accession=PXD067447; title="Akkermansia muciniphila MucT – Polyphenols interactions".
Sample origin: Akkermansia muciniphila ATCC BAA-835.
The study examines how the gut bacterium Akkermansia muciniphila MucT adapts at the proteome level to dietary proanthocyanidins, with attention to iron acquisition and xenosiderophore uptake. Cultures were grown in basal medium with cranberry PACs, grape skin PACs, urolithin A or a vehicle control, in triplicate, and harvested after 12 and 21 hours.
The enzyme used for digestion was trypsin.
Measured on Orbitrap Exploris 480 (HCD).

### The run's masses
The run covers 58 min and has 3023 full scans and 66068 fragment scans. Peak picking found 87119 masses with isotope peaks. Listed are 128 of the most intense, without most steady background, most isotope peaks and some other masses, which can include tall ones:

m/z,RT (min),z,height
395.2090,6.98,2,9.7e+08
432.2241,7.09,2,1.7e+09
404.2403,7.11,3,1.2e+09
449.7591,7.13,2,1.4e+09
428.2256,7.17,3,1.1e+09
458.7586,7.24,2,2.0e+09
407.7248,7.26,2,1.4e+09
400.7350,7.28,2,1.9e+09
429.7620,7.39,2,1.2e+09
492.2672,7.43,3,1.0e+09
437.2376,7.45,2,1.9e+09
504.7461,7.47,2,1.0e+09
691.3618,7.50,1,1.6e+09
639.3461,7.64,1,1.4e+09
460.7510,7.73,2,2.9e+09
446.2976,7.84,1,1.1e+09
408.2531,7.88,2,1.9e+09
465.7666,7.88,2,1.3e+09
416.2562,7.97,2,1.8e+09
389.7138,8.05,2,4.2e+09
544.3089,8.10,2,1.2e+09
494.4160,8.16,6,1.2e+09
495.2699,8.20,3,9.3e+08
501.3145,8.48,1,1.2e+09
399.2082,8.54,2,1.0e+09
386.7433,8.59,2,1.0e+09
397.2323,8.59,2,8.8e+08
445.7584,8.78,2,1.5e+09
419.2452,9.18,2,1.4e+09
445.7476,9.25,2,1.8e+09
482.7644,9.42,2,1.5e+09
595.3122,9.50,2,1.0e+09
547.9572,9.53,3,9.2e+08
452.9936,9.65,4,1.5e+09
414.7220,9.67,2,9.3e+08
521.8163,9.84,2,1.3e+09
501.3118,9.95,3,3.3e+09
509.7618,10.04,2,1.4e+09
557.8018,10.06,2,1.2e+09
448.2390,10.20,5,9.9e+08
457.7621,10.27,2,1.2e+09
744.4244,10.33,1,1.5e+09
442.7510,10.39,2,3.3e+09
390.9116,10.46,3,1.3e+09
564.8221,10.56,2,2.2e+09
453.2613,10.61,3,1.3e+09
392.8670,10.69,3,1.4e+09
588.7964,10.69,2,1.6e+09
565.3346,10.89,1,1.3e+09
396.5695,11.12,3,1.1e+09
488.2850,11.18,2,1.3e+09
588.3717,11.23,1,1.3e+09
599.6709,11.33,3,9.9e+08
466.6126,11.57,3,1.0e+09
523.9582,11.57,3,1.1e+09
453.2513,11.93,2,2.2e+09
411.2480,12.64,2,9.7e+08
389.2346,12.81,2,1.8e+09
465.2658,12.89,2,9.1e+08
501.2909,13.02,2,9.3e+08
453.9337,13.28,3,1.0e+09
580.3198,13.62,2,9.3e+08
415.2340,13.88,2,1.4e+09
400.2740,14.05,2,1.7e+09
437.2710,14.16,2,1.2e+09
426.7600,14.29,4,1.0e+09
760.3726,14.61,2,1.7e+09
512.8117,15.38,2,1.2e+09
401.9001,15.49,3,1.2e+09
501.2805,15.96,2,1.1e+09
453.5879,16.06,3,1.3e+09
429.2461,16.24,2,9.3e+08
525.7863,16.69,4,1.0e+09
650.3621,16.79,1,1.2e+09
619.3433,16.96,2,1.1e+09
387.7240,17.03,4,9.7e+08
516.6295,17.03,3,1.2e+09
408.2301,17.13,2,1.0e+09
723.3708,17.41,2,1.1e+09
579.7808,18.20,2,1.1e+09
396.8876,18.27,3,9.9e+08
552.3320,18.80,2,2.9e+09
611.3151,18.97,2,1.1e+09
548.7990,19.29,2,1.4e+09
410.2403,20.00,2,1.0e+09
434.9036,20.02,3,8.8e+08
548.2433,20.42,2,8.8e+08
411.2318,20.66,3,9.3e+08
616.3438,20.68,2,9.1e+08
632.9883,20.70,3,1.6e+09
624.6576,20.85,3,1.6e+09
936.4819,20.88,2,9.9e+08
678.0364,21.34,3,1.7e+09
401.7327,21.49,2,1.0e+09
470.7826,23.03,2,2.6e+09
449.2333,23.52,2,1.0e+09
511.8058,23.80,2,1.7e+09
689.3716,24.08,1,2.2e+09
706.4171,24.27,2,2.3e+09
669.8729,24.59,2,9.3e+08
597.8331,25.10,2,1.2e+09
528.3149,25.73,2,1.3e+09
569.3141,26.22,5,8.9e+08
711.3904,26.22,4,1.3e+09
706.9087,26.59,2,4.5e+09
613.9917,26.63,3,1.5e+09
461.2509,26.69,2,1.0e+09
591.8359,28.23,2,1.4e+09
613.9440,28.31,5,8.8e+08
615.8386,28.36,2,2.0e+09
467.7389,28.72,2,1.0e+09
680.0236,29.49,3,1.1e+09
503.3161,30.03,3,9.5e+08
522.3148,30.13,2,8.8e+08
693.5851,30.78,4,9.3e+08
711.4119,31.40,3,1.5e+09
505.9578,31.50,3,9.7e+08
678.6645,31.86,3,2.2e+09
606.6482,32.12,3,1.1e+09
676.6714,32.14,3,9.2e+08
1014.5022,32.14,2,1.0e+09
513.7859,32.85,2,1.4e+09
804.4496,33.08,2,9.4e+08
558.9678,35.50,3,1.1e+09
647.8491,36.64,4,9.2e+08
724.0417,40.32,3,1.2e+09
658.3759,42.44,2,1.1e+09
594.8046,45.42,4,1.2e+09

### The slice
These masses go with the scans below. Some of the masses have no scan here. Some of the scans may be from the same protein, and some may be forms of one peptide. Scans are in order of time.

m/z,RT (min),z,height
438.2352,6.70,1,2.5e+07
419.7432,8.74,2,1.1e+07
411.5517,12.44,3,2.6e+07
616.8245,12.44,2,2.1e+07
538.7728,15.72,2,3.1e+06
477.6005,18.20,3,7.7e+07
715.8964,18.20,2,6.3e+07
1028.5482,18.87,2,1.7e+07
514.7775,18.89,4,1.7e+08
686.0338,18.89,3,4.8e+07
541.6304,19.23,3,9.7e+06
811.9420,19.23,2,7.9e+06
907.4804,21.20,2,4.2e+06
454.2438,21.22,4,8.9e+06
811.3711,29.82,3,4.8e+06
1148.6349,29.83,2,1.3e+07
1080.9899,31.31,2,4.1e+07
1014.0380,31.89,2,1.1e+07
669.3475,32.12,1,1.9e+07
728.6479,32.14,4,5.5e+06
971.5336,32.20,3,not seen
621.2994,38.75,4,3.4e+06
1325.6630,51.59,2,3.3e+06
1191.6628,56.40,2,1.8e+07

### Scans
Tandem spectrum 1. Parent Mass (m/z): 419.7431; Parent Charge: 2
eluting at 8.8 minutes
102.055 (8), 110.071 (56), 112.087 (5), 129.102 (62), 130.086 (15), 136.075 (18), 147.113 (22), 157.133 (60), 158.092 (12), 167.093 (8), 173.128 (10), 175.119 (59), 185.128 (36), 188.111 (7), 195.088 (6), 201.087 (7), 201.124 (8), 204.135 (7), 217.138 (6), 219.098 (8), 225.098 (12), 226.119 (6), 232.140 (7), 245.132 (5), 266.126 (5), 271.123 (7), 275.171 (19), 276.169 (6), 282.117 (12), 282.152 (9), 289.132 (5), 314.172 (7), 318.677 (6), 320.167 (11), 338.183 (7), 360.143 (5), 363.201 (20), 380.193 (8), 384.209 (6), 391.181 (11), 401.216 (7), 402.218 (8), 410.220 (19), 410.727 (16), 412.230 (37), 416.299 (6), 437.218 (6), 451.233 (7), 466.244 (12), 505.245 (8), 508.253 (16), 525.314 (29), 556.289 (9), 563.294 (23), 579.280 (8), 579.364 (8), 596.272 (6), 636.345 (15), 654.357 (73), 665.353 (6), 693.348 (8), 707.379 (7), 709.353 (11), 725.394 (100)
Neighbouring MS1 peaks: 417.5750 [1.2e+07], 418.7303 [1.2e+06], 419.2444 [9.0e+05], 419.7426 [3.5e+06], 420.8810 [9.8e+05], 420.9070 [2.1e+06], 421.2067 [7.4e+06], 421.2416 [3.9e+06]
Interpreted peaks:
147.113 → y1+
275.171 → y3+
412.230 → y4+
525.314 → y5+
654.357 → y6+
725.394 → y7+
363.201 → y7++
185.128 → b2+
314.172 → b3+
129.102 → y1-H2O+
130.086 → y1-NH3+
201.124 → y2-NH3+
636.345 → y6-H2O+
318.677 → y6-H2O++
707.379 → y7-H2O+
157.133 → a2+
167.093 → internal-HG-CO
195.088 → internal-HG
201.087 → internal-AE
266.126 → internal-HGA
380.193 → internal-ELH
451.233 → internal-AELH
102.055 → Imm-E
110.071 → Imm-H
Candidate sequences:
1. LAELHGAK (0.99)

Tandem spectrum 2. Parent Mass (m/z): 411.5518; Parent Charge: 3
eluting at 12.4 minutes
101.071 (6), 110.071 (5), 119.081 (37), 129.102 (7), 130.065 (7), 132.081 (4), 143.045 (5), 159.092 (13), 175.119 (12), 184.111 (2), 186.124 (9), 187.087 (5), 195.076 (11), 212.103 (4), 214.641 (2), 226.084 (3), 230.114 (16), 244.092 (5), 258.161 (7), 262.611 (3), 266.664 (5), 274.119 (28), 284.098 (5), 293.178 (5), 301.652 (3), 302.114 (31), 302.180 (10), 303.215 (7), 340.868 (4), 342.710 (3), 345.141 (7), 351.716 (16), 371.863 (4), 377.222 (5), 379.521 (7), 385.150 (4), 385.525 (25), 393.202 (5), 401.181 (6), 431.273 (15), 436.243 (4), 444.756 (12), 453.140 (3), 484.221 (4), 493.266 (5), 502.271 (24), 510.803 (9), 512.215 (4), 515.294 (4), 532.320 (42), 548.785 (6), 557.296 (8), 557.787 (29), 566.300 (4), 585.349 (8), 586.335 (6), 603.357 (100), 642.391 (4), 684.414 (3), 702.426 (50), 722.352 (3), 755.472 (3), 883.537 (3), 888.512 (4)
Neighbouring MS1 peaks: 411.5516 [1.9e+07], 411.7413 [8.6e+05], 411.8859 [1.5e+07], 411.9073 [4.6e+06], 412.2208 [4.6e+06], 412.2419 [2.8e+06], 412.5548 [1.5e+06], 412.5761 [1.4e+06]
Interpreted peaks:
175.119 → y1+
303.215 → y2+
431.273 → y3+
532.320 → y4+
266.664 → y4++
603.357 → y5+
302.180 → y5++
702.426 → y6+
351.716 → y6++
888.512 → y7+
444.756 → y7++
502.271 → y8++
566.300 → y9++
230.114 → b2+
345.141 → b3+
515.294 → y4-NH3+
585.349 → y5-H2O+
586.335 → y5-NH3+
293.178 → y5-H2O++
684.414 → y6-H2O+
342.710 → y6-H2O++
436.243 → y7-NH3++
493.266 → y8-H2O++
557.296 → y9-H2O++
557.787 → y9-NH3++
212.103 → b2-H2O+
244.092 → internal-QD
274.119 → internal-DW-CO
302.114 → internal-DW
401.181 → internal-DWV
101.071 → Imm-Q
159.092 → Imm-W
Candidate sequences:
1. TQDWVATQKR (0.99)

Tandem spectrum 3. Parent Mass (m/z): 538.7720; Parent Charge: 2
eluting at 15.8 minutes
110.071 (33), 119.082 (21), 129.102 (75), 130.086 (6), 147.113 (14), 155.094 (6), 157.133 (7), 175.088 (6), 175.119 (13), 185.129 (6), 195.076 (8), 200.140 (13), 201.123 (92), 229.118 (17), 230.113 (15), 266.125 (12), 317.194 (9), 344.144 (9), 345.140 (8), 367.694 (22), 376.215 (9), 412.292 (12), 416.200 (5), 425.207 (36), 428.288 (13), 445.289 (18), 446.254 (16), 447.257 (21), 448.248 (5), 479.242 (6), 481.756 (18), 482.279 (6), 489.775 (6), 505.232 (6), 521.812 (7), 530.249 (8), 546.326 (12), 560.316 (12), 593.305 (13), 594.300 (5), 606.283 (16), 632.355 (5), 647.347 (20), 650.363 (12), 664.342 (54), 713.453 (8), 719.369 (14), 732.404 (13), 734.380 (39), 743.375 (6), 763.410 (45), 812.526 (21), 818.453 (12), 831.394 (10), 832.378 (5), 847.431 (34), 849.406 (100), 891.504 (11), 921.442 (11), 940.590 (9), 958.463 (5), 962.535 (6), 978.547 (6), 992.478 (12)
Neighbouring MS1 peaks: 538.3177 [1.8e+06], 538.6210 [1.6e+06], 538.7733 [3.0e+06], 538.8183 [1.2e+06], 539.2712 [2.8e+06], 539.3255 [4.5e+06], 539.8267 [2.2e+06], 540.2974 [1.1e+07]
Compared with scan 2, the neutral mass is about 156.10 Da lighter. Recurring here: that scan's b2+ and b3+. Moved by the same mass: scan 2's y2+ to 147.113 (y1+ here), y4+ to 376.215 (y3+ here), y5+ to 447.257 (y4+ here), y6+ to 546.326 (y5+ here), y7+ to 732.404 (y6+ here).
Interpreted peaks:
147.113 → y1+
376.215 → y3+
447.257 → y4+
546.326 → y5+
732.404 → y6+
847.431 → y7+
230.113 → b2+
345.140 → b3+
129.102 → y1-H2O+
130.086 → y1-NH3+
958.463 → y8-NH3+
479.242 → y8-H2O++
Candidate sequences:
1. TQDWVATQK (0.90)
Likely co-fragmented peptide: IAKVAFEAAR (2+), giving y1+ 175.119, b2+ 185.129, y3+ 317.194, b4+ 412.292, y5+ 593.305, y6+ 664.342, y7+ 763.410, y8+ 891.504, y9+ 962.535

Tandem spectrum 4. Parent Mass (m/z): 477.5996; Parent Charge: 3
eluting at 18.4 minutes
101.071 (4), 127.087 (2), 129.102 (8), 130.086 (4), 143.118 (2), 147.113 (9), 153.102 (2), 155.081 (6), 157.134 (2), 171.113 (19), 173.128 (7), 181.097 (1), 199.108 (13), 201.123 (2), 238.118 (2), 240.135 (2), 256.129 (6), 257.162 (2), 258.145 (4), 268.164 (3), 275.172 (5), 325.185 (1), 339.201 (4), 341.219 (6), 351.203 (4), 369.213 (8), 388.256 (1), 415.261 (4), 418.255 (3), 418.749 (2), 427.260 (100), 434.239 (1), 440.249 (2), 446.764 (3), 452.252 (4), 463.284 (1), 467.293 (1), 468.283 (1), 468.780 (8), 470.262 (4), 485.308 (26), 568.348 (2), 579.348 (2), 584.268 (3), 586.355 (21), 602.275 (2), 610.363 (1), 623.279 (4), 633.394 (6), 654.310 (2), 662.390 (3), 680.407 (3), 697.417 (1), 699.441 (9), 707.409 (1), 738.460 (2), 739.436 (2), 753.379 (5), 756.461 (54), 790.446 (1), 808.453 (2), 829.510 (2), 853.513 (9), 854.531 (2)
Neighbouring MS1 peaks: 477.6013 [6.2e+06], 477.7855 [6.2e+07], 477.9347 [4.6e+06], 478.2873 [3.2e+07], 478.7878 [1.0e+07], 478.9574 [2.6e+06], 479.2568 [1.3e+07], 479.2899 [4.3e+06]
Interpreted peaks:
147.113 → y1+
463.284 → y4+
633.394 → y6+
829.510 → y8+
415.261 → y8++
602.275 → b6+
129.102 → y1-H2O+
130.086 → y1-NH3+
584.268 → b6-H2O+
101.071 → a1+
Candidate sequences:
1. QSSALDPVGITSKK (0.90)
Likely co-fragmented peptide: TPGLTPLQK (2+), giving b2+ 199.108, b3+ 256.129, y2+ 275.172, b4+ 369.213, y3+ 388.256, b5+ 470.262, y4+ 485.308, y5+ 586.355, y6+ 699.441, y7+ 756.461, b8+ 808.453, y8+ 853.513

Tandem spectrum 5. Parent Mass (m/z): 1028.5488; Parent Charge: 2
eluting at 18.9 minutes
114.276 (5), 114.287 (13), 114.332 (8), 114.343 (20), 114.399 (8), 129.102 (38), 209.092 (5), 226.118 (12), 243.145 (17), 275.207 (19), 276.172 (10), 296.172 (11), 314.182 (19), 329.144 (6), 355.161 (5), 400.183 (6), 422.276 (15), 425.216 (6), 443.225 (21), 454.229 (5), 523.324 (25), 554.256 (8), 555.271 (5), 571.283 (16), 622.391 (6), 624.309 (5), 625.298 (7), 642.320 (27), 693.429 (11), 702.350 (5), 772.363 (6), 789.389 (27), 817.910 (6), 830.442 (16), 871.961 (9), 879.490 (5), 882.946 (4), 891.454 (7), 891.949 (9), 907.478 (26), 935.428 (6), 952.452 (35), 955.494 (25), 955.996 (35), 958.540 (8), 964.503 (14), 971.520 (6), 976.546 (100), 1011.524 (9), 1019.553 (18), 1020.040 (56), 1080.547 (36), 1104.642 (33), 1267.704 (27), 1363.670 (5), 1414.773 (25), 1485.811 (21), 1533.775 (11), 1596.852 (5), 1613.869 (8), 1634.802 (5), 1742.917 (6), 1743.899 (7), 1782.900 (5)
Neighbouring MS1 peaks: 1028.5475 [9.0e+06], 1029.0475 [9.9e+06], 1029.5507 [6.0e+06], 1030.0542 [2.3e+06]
Interpreted peaks:
275.207 → y2+
422.276 → y3+
523.324 → y4+
622.391 → y5+
693.429 → y6+
879.490 → y8+
976.546 → y9+
1104.642 → y10+
1267.704 → y11+
1414.773 → y12+
1485.811 → y13+
1613.869 → y14+
1742.917 → y15+
871.961 → y15++
907.478 → y16++
971.520 → y17++
243.145 → b2+
314.182 → b3+
443.225 → b4+
571.283 → b5+
642.320 → b6+
789.389 → b7+
952.452 → b8+
1080.547 → b9+
1363.670 → b12+
1533.775 → b14+
817.910 → b15++
891.454 → b16++
955.494 → b17++
129.102 → y1-H2O+
958.540 → y9-H2O+
1596.852 → y14-NH3+
226.118 → b2-NH3+
296.172 → b3-H2O+
425.216 → b4-H2O+
554.256 → b5-NH3+
624.309 → b6-H2O+
625.298 → b6-NH3+
772.363 → b7-NH3+
935.428 → b8-NH3+
1020.040 → precursor-NH3++
276.172 → internal-FK
329.144 → internal-AEQ
355.161 → internal-PGEA
400.183 → internal-AEQA
454.229 → internal-PGEAV
891.949 → b16++ 13C
955.996 → b17++ 13C
Candidate sequences:
1. NKAEQAFYKPGEAVTFKK (0.99)

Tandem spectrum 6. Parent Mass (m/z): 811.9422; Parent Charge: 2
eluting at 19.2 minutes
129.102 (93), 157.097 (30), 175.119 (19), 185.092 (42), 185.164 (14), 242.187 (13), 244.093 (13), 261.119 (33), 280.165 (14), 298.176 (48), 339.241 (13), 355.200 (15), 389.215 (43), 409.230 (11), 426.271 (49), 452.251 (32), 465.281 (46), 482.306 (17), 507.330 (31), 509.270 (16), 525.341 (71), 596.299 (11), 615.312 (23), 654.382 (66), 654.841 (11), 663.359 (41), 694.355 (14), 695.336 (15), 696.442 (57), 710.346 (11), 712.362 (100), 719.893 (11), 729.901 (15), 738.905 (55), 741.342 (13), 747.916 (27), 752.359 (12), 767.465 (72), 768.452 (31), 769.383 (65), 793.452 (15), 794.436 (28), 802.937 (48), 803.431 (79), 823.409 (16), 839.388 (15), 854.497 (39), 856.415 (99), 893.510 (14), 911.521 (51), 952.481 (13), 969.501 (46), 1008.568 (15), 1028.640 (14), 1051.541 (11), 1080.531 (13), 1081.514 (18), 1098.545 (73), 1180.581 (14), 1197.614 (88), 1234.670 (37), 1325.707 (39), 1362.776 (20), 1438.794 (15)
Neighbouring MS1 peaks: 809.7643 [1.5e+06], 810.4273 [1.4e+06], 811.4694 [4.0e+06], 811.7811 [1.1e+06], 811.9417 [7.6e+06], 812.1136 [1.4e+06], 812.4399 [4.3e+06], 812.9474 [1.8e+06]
Interpreted peaks:
261.119 → y2+
389.215 → y3+
615.312 → y5+
712.362 → y6+
769.383 → y7+
856.415 → y8+
969.501 → y9+
1098.545 → y10+
1197.614 → y11+
1325.707 → y12+
663.359 → y12++
1438.794 → y13+
719.893 → y13++
185.092 → b2+
298.176 → b3+
426.271 → b4+
525.341 → b5+
654.382 → b6+
767.465 → b7+
854.497 → b8+
911.521 → b9+
1008.568 → b10+
1234.670 → b12+
1362.776 → b13+
738.905 → b14++
244.093 → y2-NH3+
694.355 → y6-H2O+
695.336 → y6-NH3+
752.359 → y7-NH3+
839.388 → y8-NH3+
952.481 → y9-NH3+
1080.531 → y10-H2O+
1081.514 → y10-NH3+
1180.581 → y11-NH3+
654.841 → y12-NH3++
280.165 → b3-H2O+
507.330 → b5-H2O+
893.510 → b9-H2O+
729.901 → b14-H2O++
157.097 → a2+
802.937 → precursor-H2O++
803.431 → precursor-NH3++
242.187 → internal-IK
339.241 → internal-PIK
355.200 → internal-PEK
452.251 → internal-PPEK
Candidate sequences:
1. SPIKVEISGPPEKNQ (0.99)

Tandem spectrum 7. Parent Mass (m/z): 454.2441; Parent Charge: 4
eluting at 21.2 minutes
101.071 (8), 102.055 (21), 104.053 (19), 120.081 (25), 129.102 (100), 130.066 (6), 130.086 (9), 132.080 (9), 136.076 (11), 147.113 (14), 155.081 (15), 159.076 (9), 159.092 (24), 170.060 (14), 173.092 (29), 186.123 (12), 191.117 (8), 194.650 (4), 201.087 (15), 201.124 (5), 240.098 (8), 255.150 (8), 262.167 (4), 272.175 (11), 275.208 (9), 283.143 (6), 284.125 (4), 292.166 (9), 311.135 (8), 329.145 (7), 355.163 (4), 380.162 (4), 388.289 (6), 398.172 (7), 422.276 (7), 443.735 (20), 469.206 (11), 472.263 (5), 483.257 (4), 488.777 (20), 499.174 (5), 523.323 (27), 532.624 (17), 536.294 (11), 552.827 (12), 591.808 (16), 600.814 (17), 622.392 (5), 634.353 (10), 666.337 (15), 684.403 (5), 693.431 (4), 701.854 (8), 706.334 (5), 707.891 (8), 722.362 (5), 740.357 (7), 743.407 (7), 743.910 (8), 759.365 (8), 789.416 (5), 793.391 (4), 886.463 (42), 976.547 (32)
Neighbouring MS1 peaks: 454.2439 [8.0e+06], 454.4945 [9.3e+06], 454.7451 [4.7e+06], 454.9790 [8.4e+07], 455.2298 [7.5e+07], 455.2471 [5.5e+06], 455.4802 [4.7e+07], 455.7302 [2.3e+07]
Compared with scan 5, the neutral mass is about 242.14 Da lighter. Recurring here: scan 5's y2+, y3+, y4+, y5+, y6+ and y9+. Moved by the same mass: scan 5's b4+ to 201.087 (b2+ here), b5+ to 329.145 (b3+ here).
Interpreted peaks:
147.113 → y1+
275.208 → y2+
422.276 → y3+
523.323 → y4+
262.167 → y4++
622.392 → y5+
693.431 → y6+
976.547 → y9+
488.777 → y9++
552.827 → y10++
634.353 → y11++
707.891 → y12++
472.263 → y12+++
743.407 → y13++
201.087 → b2+
329.145 → b3+
129.102 → y1-H2O+
130.086 → y1-NH3+
311.135 → b3-H2O+
173.092 → a2+
284.125 → internal-PGE
355.163 → internal-PGEA
101.071 → Imm-Q
102.055 → Imm-E
120.081 → Imm-F
136.076 → Imm-Y
743.910 → y13++ 13C
Candidate sequences:
1. AEQAFYKPGEAVTFKK (0.99)

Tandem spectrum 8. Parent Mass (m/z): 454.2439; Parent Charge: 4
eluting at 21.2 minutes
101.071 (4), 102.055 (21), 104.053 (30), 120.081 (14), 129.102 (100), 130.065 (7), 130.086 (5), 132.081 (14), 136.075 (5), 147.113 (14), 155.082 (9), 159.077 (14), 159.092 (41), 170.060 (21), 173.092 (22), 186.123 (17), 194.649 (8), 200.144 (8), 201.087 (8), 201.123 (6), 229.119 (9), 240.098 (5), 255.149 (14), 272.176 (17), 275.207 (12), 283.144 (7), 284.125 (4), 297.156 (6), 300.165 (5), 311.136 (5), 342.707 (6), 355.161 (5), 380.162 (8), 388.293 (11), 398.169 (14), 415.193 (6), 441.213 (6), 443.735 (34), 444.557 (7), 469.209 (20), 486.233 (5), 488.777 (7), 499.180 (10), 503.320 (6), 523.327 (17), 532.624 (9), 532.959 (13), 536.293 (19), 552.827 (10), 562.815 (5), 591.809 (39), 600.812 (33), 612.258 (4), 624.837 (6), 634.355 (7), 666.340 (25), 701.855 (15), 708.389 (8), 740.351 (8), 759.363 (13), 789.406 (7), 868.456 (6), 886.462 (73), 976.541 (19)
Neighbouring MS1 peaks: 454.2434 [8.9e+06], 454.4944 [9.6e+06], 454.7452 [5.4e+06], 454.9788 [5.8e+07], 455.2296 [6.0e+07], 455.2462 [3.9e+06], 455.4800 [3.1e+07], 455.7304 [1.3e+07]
The same precursor as scan 7 and at about the same time. The peaks in common include scan 7's b2+, y1+, y2+, y4+, y9+, y9++, y10++ and y11++.
Interpreted peaks:
147.113 → y1+
275.207 → y2+
523.327 → y4+
976.541 → y9+
488.777 → y9++
552.827 → y10++
634.355 → y11++
201.087 → b2+
129.102 → y1-H2O+
130.086 → y1-NH3+
311.136 → b3-H2O+
173.092 → a2+
101.071 → Imm-Q
102.055 → Imm-E
120.081 → Imm-F
136.075 → Imm-Y
Candidate sequences:
1. AEQAFYKPGEAVTFKK (0.90)
Likely co-fragmented peptide: WLDAMEGKPGNDDLKK (4+), giving y3+ 388.293, b4+ 486.233, y4+ 503.320, y7+ 789.406, y8+ 886.462

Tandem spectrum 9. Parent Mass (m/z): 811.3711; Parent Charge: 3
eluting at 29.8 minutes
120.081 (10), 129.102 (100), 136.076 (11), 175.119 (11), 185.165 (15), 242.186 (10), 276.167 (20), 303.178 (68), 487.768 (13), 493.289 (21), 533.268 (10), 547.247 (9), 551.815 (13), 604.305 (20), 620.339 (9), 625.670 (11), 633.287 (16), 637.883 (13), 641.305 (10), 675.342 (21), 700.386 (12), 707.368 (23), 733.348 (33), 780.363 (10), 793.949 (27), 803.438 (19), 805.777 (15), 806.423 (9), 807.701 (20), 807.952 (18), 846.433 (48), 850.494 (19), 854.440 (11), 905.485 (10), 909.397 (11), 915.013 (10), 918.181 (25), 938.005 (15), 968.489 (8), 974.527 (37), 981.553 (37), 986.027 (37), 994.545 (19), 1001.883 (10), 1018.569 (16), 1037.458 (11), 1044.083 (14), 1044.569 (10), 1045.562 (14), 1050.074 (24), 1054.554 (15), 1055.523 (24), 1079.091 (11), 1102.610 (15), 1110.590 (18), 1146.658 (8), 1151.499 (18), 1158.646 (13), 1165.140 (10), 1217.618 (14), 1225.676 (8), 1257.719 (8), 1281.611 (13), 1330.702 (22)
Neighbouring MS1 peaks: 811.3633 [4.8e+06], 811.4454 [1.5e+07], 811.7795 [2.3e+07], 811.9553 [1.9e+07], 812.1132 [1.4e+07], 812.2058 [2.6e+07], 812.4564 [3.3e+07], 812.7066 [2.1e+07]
Interpreted peaks:
175.119 → y1+
620.339 → y6+
707.368 → y7+
854.440 → y8+
968.489 → y9+
1055.523 → y10+
1281.611 → y12+
641.305 → y12++
633.287 → b5+
780.363 → b6+
909.397 → b7+
1037.458 → b8+
1151.499 → b9+
120.081 → Imm-F
Candidate sequences:
1. DRMMVFEQNPESNFSTSGTVR (0.99)
Likely co-fragmented peptide: IVGATRTPEEYLKKLEAAGETR (3+), giving y2+ 276.167, y5+ 533.268, y6+ 604.305, y7+ 733.348, y8+ 846.433, y9+ 974.527, b10+ 1054.554, b11+ 1217.618, b12+ 1330.702

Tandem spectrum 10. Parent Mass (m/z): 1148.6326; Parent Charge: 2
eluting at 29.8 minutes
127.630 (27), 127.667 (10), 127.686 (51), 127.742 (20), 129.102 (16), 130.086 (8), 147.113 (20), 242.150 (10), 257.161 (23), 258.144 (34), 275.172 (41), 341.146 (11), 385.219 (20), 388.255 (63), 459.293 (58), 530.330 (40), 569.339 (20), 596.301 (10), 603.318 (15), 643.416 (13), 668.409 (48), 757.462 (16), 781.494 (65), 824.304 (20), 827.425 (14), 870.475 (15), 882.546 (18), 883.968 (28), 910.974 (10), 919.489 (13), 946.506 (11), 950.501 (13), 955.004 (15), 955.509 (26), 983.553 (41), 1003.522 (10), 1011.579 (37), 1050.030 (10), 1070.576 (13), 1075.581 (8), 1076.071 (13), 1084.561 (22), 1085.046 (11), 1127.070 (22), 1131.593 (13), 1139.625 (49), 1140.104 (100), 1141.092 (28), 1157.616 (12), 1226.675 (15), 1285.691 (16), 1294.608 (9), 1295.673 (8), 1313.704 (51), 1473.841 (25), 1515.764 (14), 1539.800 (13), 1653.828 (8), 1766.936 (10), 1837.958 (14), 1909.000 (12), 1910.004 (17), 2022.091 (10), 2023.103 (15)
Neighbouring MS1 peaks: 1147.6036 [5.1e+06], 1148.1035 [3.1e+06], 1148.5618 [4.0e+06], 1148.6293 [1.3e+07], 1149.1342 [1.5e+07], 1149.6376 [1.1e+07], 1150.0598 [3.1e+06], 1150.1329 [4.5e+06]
Interpreted peaks:
147.113 → y1+
275.172 → y2+
388.255 → y3+
459.293 → y4+
530.330 → y5+
643.416 → y6+
757.462 → y7+
983.553 → y9+
1070.576 → y10+
1157.616 → y11+
1515.764 → y14+
385.219 → b3+
569.339 → b5+
668.409 → b6+
781.494 → b7+
882.546 → b8+
1011.579 → b9+
1226.675 → b11+
1313.704 → b12+
1539.800 → b14+
827.425 → b15++
1766.936 → b16+
883.968 → b16++
1837.958 → b17+
919.489 → b17++
1909.000 → b18+
955.004 → b18++
2022.091 → b19+
1075.581 → b20++
129.102 → y1-H2O+
130.086 → y1-NH3+
257.161 → y2-H2O+
258.144 → y2-NH3+
910.974 → b17-NH3++
242.150 → internal-LQ
341.146 → internal-PEN
596.301 → internal-PENLAA
955.509 → b18++ 13C
1910.004 → b18+ 13C
2023.103 → b19+ 13C
Candidate sequences:
1. IRDALVITEQSSPENLAALQK (0.99)

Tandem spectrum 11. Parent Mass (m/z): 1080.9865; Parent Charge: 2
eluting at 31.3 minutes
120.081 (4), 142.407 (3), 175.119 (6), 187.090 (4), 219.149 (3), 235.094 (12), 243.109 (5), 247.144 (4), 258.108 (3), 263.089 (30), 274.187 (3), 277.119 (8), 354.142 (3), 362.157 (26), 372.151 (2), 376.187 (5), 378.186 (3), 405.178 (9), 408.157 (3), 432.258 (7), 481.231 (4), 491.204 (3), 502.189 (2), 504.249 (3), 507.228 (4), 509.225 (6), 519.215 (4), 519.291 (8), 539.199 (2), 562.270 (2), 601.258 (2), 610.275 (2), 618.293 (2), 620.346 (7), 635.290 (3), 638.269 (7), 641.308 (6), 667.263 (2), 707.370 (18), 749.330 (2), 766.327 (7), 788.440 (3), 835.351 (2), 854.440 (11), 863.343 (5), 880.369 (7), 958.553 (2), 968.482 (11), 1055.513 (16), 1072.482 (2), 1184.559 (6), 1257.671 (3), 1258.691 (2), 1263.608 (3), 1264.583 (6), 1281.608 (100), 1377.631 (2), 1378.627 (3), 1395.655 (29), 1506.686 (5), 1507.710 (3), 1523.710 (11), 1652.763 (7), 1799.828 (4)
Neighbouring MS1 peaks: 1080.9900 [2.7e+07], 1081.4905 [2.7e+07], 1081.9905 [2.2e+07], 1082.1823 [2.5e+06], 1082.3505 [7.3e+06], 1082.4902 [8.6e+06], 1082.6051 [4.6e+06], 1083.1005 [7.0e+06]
Relative to scan 9, this peptide measures about 271.13 Da lighter. Shared peaks include scan 9's y1+, y7+, y8+, y9+, y10+, y12+ and y12++. Shifted by that mass: that scan's b5+ to 362.157 (b3+ here), b6+ to 509.225 (b4+ here), b7+ to 638.269 (b5+ here), b8+ to 766.327 (b6+ here), b9+ to 880.369 (b7+ here).
Interpreted peaks:
175.119 → y1+
274.187 → y2+
432.258 → y4+
519.291 → y5+
707.370 → y7+
854.440 → y8+
968.482 → y9+
1055.513 → y10+
1184.559 → y11+
1281.608 → y12+
641.308 → y12++
1395.655 → y13+
1523.710 → y14+
1652.763 → y15+
1799.828 → y16+
263.089 → b2+
362.157 → b3+
509.225 → b4+
638.269 → b5+
766.327 → b6+
880.369 → b7+
1263.608 → y12-H2O+
1264.583 → y12-NH3+
1377.631 → y13-H2O+
1378.627 → y13-NH3+
1506.686 → y14-NH3+
863.343 → b7-NH3+
235.094 → a2+
481.231 → a4+
610.275 → a5+
1072.482 → precursor-NH3++
219.149 → internal-VF-CO
243.109 → internal-QN
247.144 → internal-VF
258.108 → internal-EQ
277.119 → internal-FE
354.142 → internal-EQN-H2O
372.151 → internal-EQN
376.187 → internal-VFE
378.186 → internal-MVF
405.178 → internal-FEQ
504.249 → internal-VFEQ
507.228 → internal-MVFE
120.081 → Imm-F
Candidate sequences:
1. MMVFEQNPESNFSTSGTVR (0.99)

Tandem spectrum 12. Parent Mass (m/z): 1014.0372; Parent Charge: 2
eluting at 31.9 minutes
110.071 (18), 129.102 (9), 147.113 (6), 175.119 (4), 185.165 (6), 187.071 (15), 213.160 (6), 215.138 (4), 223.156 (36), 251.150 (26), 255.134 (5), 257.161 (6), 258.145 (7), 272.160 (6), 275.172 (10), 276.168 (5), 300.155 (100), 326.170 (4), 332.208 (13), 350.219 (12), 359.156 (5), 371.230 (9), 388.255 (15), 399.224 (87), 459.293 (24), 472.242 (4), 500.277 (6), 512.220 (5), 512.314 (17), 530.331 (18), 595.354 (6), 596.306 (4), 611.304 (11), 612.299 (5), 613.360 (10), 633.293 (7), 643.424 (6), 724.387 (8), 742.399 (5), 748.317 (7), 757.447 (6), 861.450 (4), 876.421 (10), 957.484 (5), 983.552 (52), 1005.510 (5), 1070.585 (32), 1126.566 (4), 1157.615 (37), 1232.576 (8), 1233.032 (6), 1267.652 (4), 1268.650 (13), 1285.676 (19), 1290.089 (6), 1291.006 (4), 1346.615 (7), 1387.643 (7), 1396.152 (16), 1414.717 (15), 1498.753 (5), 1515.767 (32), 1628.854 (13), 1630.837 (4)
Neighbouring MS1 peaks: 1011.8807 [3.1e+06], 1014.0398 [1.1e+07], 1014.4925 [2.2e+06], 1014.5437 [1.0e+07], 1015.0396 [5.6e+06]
Compared with scan 10, this peptide measures about 269.19 Da lighter. Recurring here: scan 10's y2+, y3+, y4+, y5+, y9+, y10+, y11+ and y14+. Moved by the same mass: scan 10's b5+ to 300.155 (b3+ here), b6+ to 399.224 (b4+ here), b8+ to 613.360 (b6+ here), b9+ to 742.399 (b7+ here), b11+ to 957.484 (b9+ here).
Interpreted peaks:
147.113 → y1+
275.172 → y2+
388.255 → y3+
459.293 → y4+
530.331 → y5+
983.552 → y9+
1070.585 → y10+
1157.615 → y11+
1285.676 → y12+
1414.717 → y13+
1515.767 → y14+
1628.854 → y15+
187.071 → b2+
300.155 → b3+
399.224 → b4+
613.360 → b6+
742.399 → b7+
957.484 → b9+
129.102 → y1-H2O+
257.161 → y2-H2O+
258.145 → y2-NH3+
371.230 → y3-NH3+
1268.650 → y12-NH3+
724.387 → b7-H2O+
272.160 → a3+
185.165 → internal-LV-CO
213.160 → internal-LV
215.138 → internal-IT
359.156 → internal-TEQ
472.242 → internal-ITEQ
596.306 → internal-PENLAA
Candidate sequences:
1. DALVITEQSSPENLAALQK (0.99)

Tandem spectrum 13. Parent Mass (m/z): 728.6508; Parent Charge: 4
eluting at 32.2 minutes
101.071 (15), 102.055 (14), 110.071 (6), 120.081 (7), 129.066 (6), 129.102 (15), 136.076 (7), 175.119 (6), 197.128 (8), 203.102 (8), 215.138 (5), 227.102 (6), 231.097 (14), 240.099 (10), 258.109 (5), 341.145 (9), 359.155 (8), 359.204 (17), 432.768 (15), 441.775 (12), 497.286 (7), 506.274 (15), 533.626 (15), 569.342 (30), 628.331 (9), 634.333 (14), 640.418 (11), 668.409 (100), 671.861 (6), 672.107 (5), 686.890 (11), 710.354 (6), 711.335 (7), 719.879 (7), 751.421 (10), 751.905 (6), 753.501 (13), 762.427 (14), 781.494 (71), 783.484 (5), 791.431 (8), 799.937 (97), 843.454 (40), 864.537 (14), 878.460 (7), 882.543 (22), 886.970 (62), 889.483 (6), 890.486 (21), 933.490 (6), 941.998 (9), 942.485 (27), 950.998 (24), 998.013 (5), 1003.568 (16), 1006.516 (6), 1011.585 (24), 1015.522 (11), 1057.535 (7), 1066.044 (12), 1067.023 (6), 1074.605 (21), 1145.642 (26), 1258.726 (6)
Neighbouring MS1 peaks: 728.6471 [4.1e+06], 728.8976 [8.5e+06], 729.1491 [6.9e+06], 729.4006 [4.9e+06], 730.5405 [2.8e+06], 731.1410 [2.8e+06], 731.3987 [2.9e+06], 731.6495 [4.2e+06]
Against scan 10, this peptide measures about 615.32 Da heavier. Recurring here: that scan's b5+, b6+, b7+, b8+ and b9+. Shifted by that mass: that scan's y1+ to 762.427 (y6+ here), y2+ to 890.486 (y7+ here), y3+ to 1003.568 (y8+ here), y4+ to 1074.605 (y9+ here), y5+ to 1145.642 (y10+ here).
Interpreted peaks:
175.119 → y1+
359.204 → y3+
506.274 → y4+
634.333 → y5+
762.427 → y6+
890.486 → y7+
1003.568 → y8+
1074.605 → y9+
1145.642 → y10+
1258.726 → y11+
686.890 → y12++
799.937 → y14++
533.626 → y14+++
843.454 → y15++
886.970 → y16++
950.998 → y17++
1015.522 → y18++
1066.044 → y19++
569.342 → b5+
668.409 → b6+
781.494 → b7+
882.543 → b8+
441.775 → b8++
1011.585 → b9+
791.431 → y14-NH3++
878.460 → y16-NH3++
941.998 → y17-H2O++
942.485 → y17-NH3++
1006.516 → y18-H2O++
1057.535 → y19-NH3++
864.537 → b8-H2O+
432.768 → b8-H2O++
497.286 → b9-H2O++
640.418 → a6+
753.501 → a7+
197.128 → internal-IT-H2O
203.102 → internal-TE-CO
215.138 → internal-IT
227.102 → internal-PE
231.097 → internal-TE
240.099 → internal-EQ-H2O
258.109 → internal-EQ
341.145 → internal-PEN
359.155 → internal-TEQ
101.071 → Imm-Q
102.055 → Imm-E
120.081 → Imm-F
Candidate sequences:
1. IRDALVITEQSSPENLAALQKQFPSR (0.99)

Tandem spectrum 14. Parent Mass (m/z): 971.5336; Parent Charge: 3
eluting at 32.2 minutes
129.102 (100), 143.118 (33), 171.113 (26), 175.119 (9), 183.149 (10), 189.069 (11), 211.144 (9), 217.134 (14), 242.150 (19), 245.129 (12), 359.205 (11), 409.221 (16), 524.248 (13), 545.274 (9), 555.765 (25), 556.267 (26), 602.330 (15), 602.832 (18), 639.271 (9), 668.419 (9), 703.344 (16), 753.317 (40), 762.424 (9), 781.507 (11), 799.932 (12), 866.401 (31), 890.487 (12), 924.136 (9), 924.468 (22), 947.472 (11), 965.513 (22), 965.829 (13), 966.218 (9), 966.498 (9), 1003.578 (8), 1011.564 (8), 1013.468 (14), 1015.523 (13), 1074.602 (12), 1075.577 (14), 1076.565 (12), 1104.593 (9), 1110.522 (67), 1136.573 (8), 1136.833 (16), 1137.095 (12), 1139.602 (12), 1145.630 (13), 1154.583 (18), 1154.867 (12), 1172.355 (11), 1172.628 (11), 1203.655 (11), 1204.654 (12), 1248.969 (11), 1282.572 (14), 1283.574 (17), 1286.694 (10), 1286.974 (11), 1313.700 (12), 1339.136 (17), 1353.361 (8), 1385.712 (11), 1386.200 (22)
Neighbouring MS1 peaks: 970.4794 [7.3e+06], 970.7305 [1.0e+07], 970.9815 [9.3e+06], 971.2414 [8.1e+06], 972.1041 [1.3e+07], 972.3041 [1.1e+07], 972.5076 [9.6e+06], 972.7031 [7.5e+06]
Interpreted peaks:
175.119 → y1+
359.205 → y3+
762.424 → y6+
890.487 → y7+
1003.578 → y8+
1074.602 → y9+
1145.630 → y10+
799.932 → y14++
1015.523 → y18++
668.419 → b6+
781.507 → b7+
1011.564 → b9+
1313.700 → b12+
1075.577 → b20++
1139.602 → b21++
1203.655 → b22++
245.129 → y2-NH3+
965.513 → precursor-NH3+++
Candidate sequences:
1. IRDALVITEQSSPENLAALQKQFPSR as its M+1 isotope (0.99)

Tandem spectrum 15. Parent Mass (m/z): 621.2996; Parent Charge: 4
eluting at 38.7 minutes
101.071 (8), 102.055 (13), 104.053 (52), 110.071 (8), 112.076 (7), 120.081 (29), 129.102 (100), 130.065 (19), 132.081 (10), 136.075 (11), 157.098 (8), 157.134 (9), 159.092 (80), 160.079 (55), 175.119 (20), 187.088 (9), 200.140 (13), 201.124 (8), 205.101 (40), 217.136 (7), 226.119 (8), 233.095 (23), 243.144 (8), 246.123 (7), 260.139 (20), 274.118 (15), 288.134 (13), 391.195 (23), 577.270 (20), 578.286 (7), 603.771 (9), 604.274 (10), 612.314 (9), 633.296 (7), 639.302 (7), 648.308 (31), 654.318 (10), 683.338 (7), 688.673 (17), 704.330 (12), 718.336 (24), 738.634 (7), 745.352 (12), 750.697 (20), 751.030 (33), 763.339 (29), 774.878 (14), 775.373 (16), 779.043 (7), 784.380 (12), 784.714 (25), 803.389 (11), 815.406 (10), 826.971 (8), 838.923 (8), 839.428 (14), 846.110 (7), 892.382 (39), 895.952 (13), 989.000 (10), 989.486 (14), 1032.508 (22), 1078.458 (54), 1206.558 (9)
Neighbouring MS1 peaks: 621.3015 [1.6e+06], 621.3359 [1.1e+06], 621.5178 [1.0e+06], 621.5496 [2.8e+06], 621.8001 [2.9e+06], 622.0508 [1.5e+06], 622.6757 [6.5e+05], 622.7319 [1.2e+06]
Interpreted peaks:
175.119 → y1+
391.195 → y3+
577.270 → y4+
648.308 → y5+
763.339 → y6+
892.382 → y7+
1078.458 → y8+
1206.558 → y9+
603.771 → y9++
639.302 → y10++
718.336 → y12++
774.878 → y13++
838.923 → y14++
895.952 → y15++
989.000 → y16++
1032.508 → y17++
688.673 → y17+++
750.697 → y18+++
784.380 → y19+++
233.095 → b2+
205.101 → a2+
200.140 → internal-AK
201.124 → internal-LS
243.144 → internal-NK
246.123 → internal-WS-CO
260.139 → internal-TW-CO
274.118 → internal-WS
288.134 → internal-TW
102.055 → Imm-E
104.053 → Imm-M
159.092 → Imm-W
604.274 → y9++ 13C
751.030 → y18+++ 13C
775.373 → y13++ 13C
784.714 → y19+++ 13C
839.428 → y14++ 13C
Candidate sequences:
1. MTWSWNKLSAAKWEDAWSER (0.99)

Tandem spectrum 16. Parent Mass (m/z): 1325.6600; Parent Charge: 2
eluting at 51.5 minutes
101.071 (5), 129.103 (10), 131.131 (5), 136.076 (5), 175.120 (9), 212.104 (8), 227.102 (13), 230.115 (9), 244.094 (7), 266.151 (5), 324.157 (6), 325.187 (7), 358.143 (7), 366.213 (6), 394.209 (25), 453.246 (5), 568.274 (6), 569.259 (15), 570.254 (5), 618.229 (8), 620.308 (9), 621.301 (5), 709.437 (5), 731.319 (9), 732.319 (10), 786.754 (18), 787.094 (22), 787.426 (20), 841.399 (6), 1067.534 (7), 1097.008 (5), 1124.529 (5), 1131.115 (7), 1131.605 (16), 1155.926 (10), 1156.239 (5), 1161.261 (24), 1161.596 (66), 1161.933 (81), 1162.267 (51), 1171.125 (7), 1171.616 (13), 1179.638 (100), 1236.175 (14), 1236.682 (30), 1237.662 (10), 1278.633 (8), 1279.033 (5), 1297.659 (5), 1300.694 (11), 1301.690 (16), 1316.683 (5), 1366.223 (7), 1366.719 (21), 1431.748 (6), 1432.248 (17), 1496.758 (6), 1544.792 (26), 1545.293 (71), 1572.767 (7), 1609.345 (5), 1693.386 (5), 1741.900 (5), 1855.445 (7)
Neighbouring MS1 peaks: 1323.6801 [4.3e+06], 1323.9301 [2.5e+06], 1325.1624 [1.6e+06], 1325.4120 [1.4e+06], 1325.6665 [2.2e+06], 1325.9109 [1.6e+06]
Interpreted peaks: no assignments
Candidate sequences: unidentified

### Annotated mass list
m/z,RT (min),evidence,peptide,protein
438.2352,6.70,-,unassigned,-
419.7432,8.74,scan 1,LAELHGAK,mraY
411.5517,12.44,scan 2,TQDWVATQKR,Ribosomal L11 methyltransferase (B2ULZ5)
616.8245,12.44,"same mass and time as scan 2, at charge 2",TQDWVATQKR,Ribosomal L11 methyltransferase (B2ULZ5)
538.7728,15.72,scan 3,TQDWVATQK,Ribosomal L11 methyltransferase (B2ULZ5)
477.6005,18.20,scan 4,QSSALDPVGITSKK,Lipoprotein (B2ULZ8)
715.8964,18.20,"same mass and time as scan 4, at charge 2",QSSALDPVGITSKK,Lipoprotein (B2ULZ8)
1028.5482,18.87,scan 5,NKAEQAFYKPGEAVTFKK,Lipoprotein (B2ULZ8)
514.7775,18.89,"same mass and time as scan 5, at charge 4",NKAEQAFYKPGEAVTFKK,Lipoprotein (B2ULZ8)
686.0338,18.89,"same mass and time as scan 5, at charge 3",NKAEQAFYKPGEAVTFKK,Lipoprotein (B2ULZ8)
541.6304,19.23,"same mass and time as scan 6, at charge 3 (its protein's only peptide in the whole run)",SPIKVEISGPPEKNQ,MscS Mechanosensitive ion channel (B2UKM1) (rests on one peptide)
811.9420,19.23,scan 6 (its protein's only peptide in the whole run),SPIKVEISGPPEKNQ,MscS Mechanosensitive ion channel (B2UKM1) (rests on one peptide)
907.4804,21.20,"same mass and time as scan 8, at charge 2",AEQAFYKPGEAVTFKK,Lipoprotein (B2ULZ8)
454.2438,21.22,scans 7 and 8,AEQAFYKPGEAVTFKK,Lipoprotein (B2ULZ8)
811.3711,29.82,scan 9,DRMMVFEQNPESNFSTSGTVR,Lipoprotein (B2ULZ8)
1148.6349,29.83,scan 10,IRDALVITEQSSPENLAALQK,Ribosomal L11 methyltransferase (B2ULZ5)
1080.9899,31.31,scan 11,MMVFEQNPESNFSTSGTVR,Lipoprotein (B2ULZ8)
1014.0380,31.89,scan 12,DALVITEQSSPENLAALQK,Ribosomal L11 methyltransferase (B2ULZ5)
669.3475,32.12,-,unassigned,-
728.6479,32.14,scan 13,IRDALVITEQSSPENLAALQKQFPSR,Ribosomal L11 methyltransferase (B2ULZ5)
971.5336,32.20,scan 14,IRDALVITEQSSPENLAALQKQFPSR as its M+1 isotope,Ribosomal L11 methyltransferase (B2ULZ5)
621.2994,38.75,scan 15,MTWSWNKLSAAKWEDAWSER,Ribosomal L11 methyltransferase (B2ULZ5)
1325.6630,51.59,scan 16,unassigned,-
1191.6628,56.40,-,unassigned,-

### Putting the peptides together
- Scans 2, 3, 10, 12, 13, 14 and 15: 6 peptides of Ribosomal L11 methyltransferase (Amuc_1619, B2ULZ5). These scans cover residues 1-20, 66-75 and 83-108 of its 286 residues.
- Scans 4, 5, 7, 8, 9 and 11: 5 peptides of Lipoprotein (Amuc_1622, B2ULZ8). These scans cover residues 29-42 and 47-85 of its 202 residues.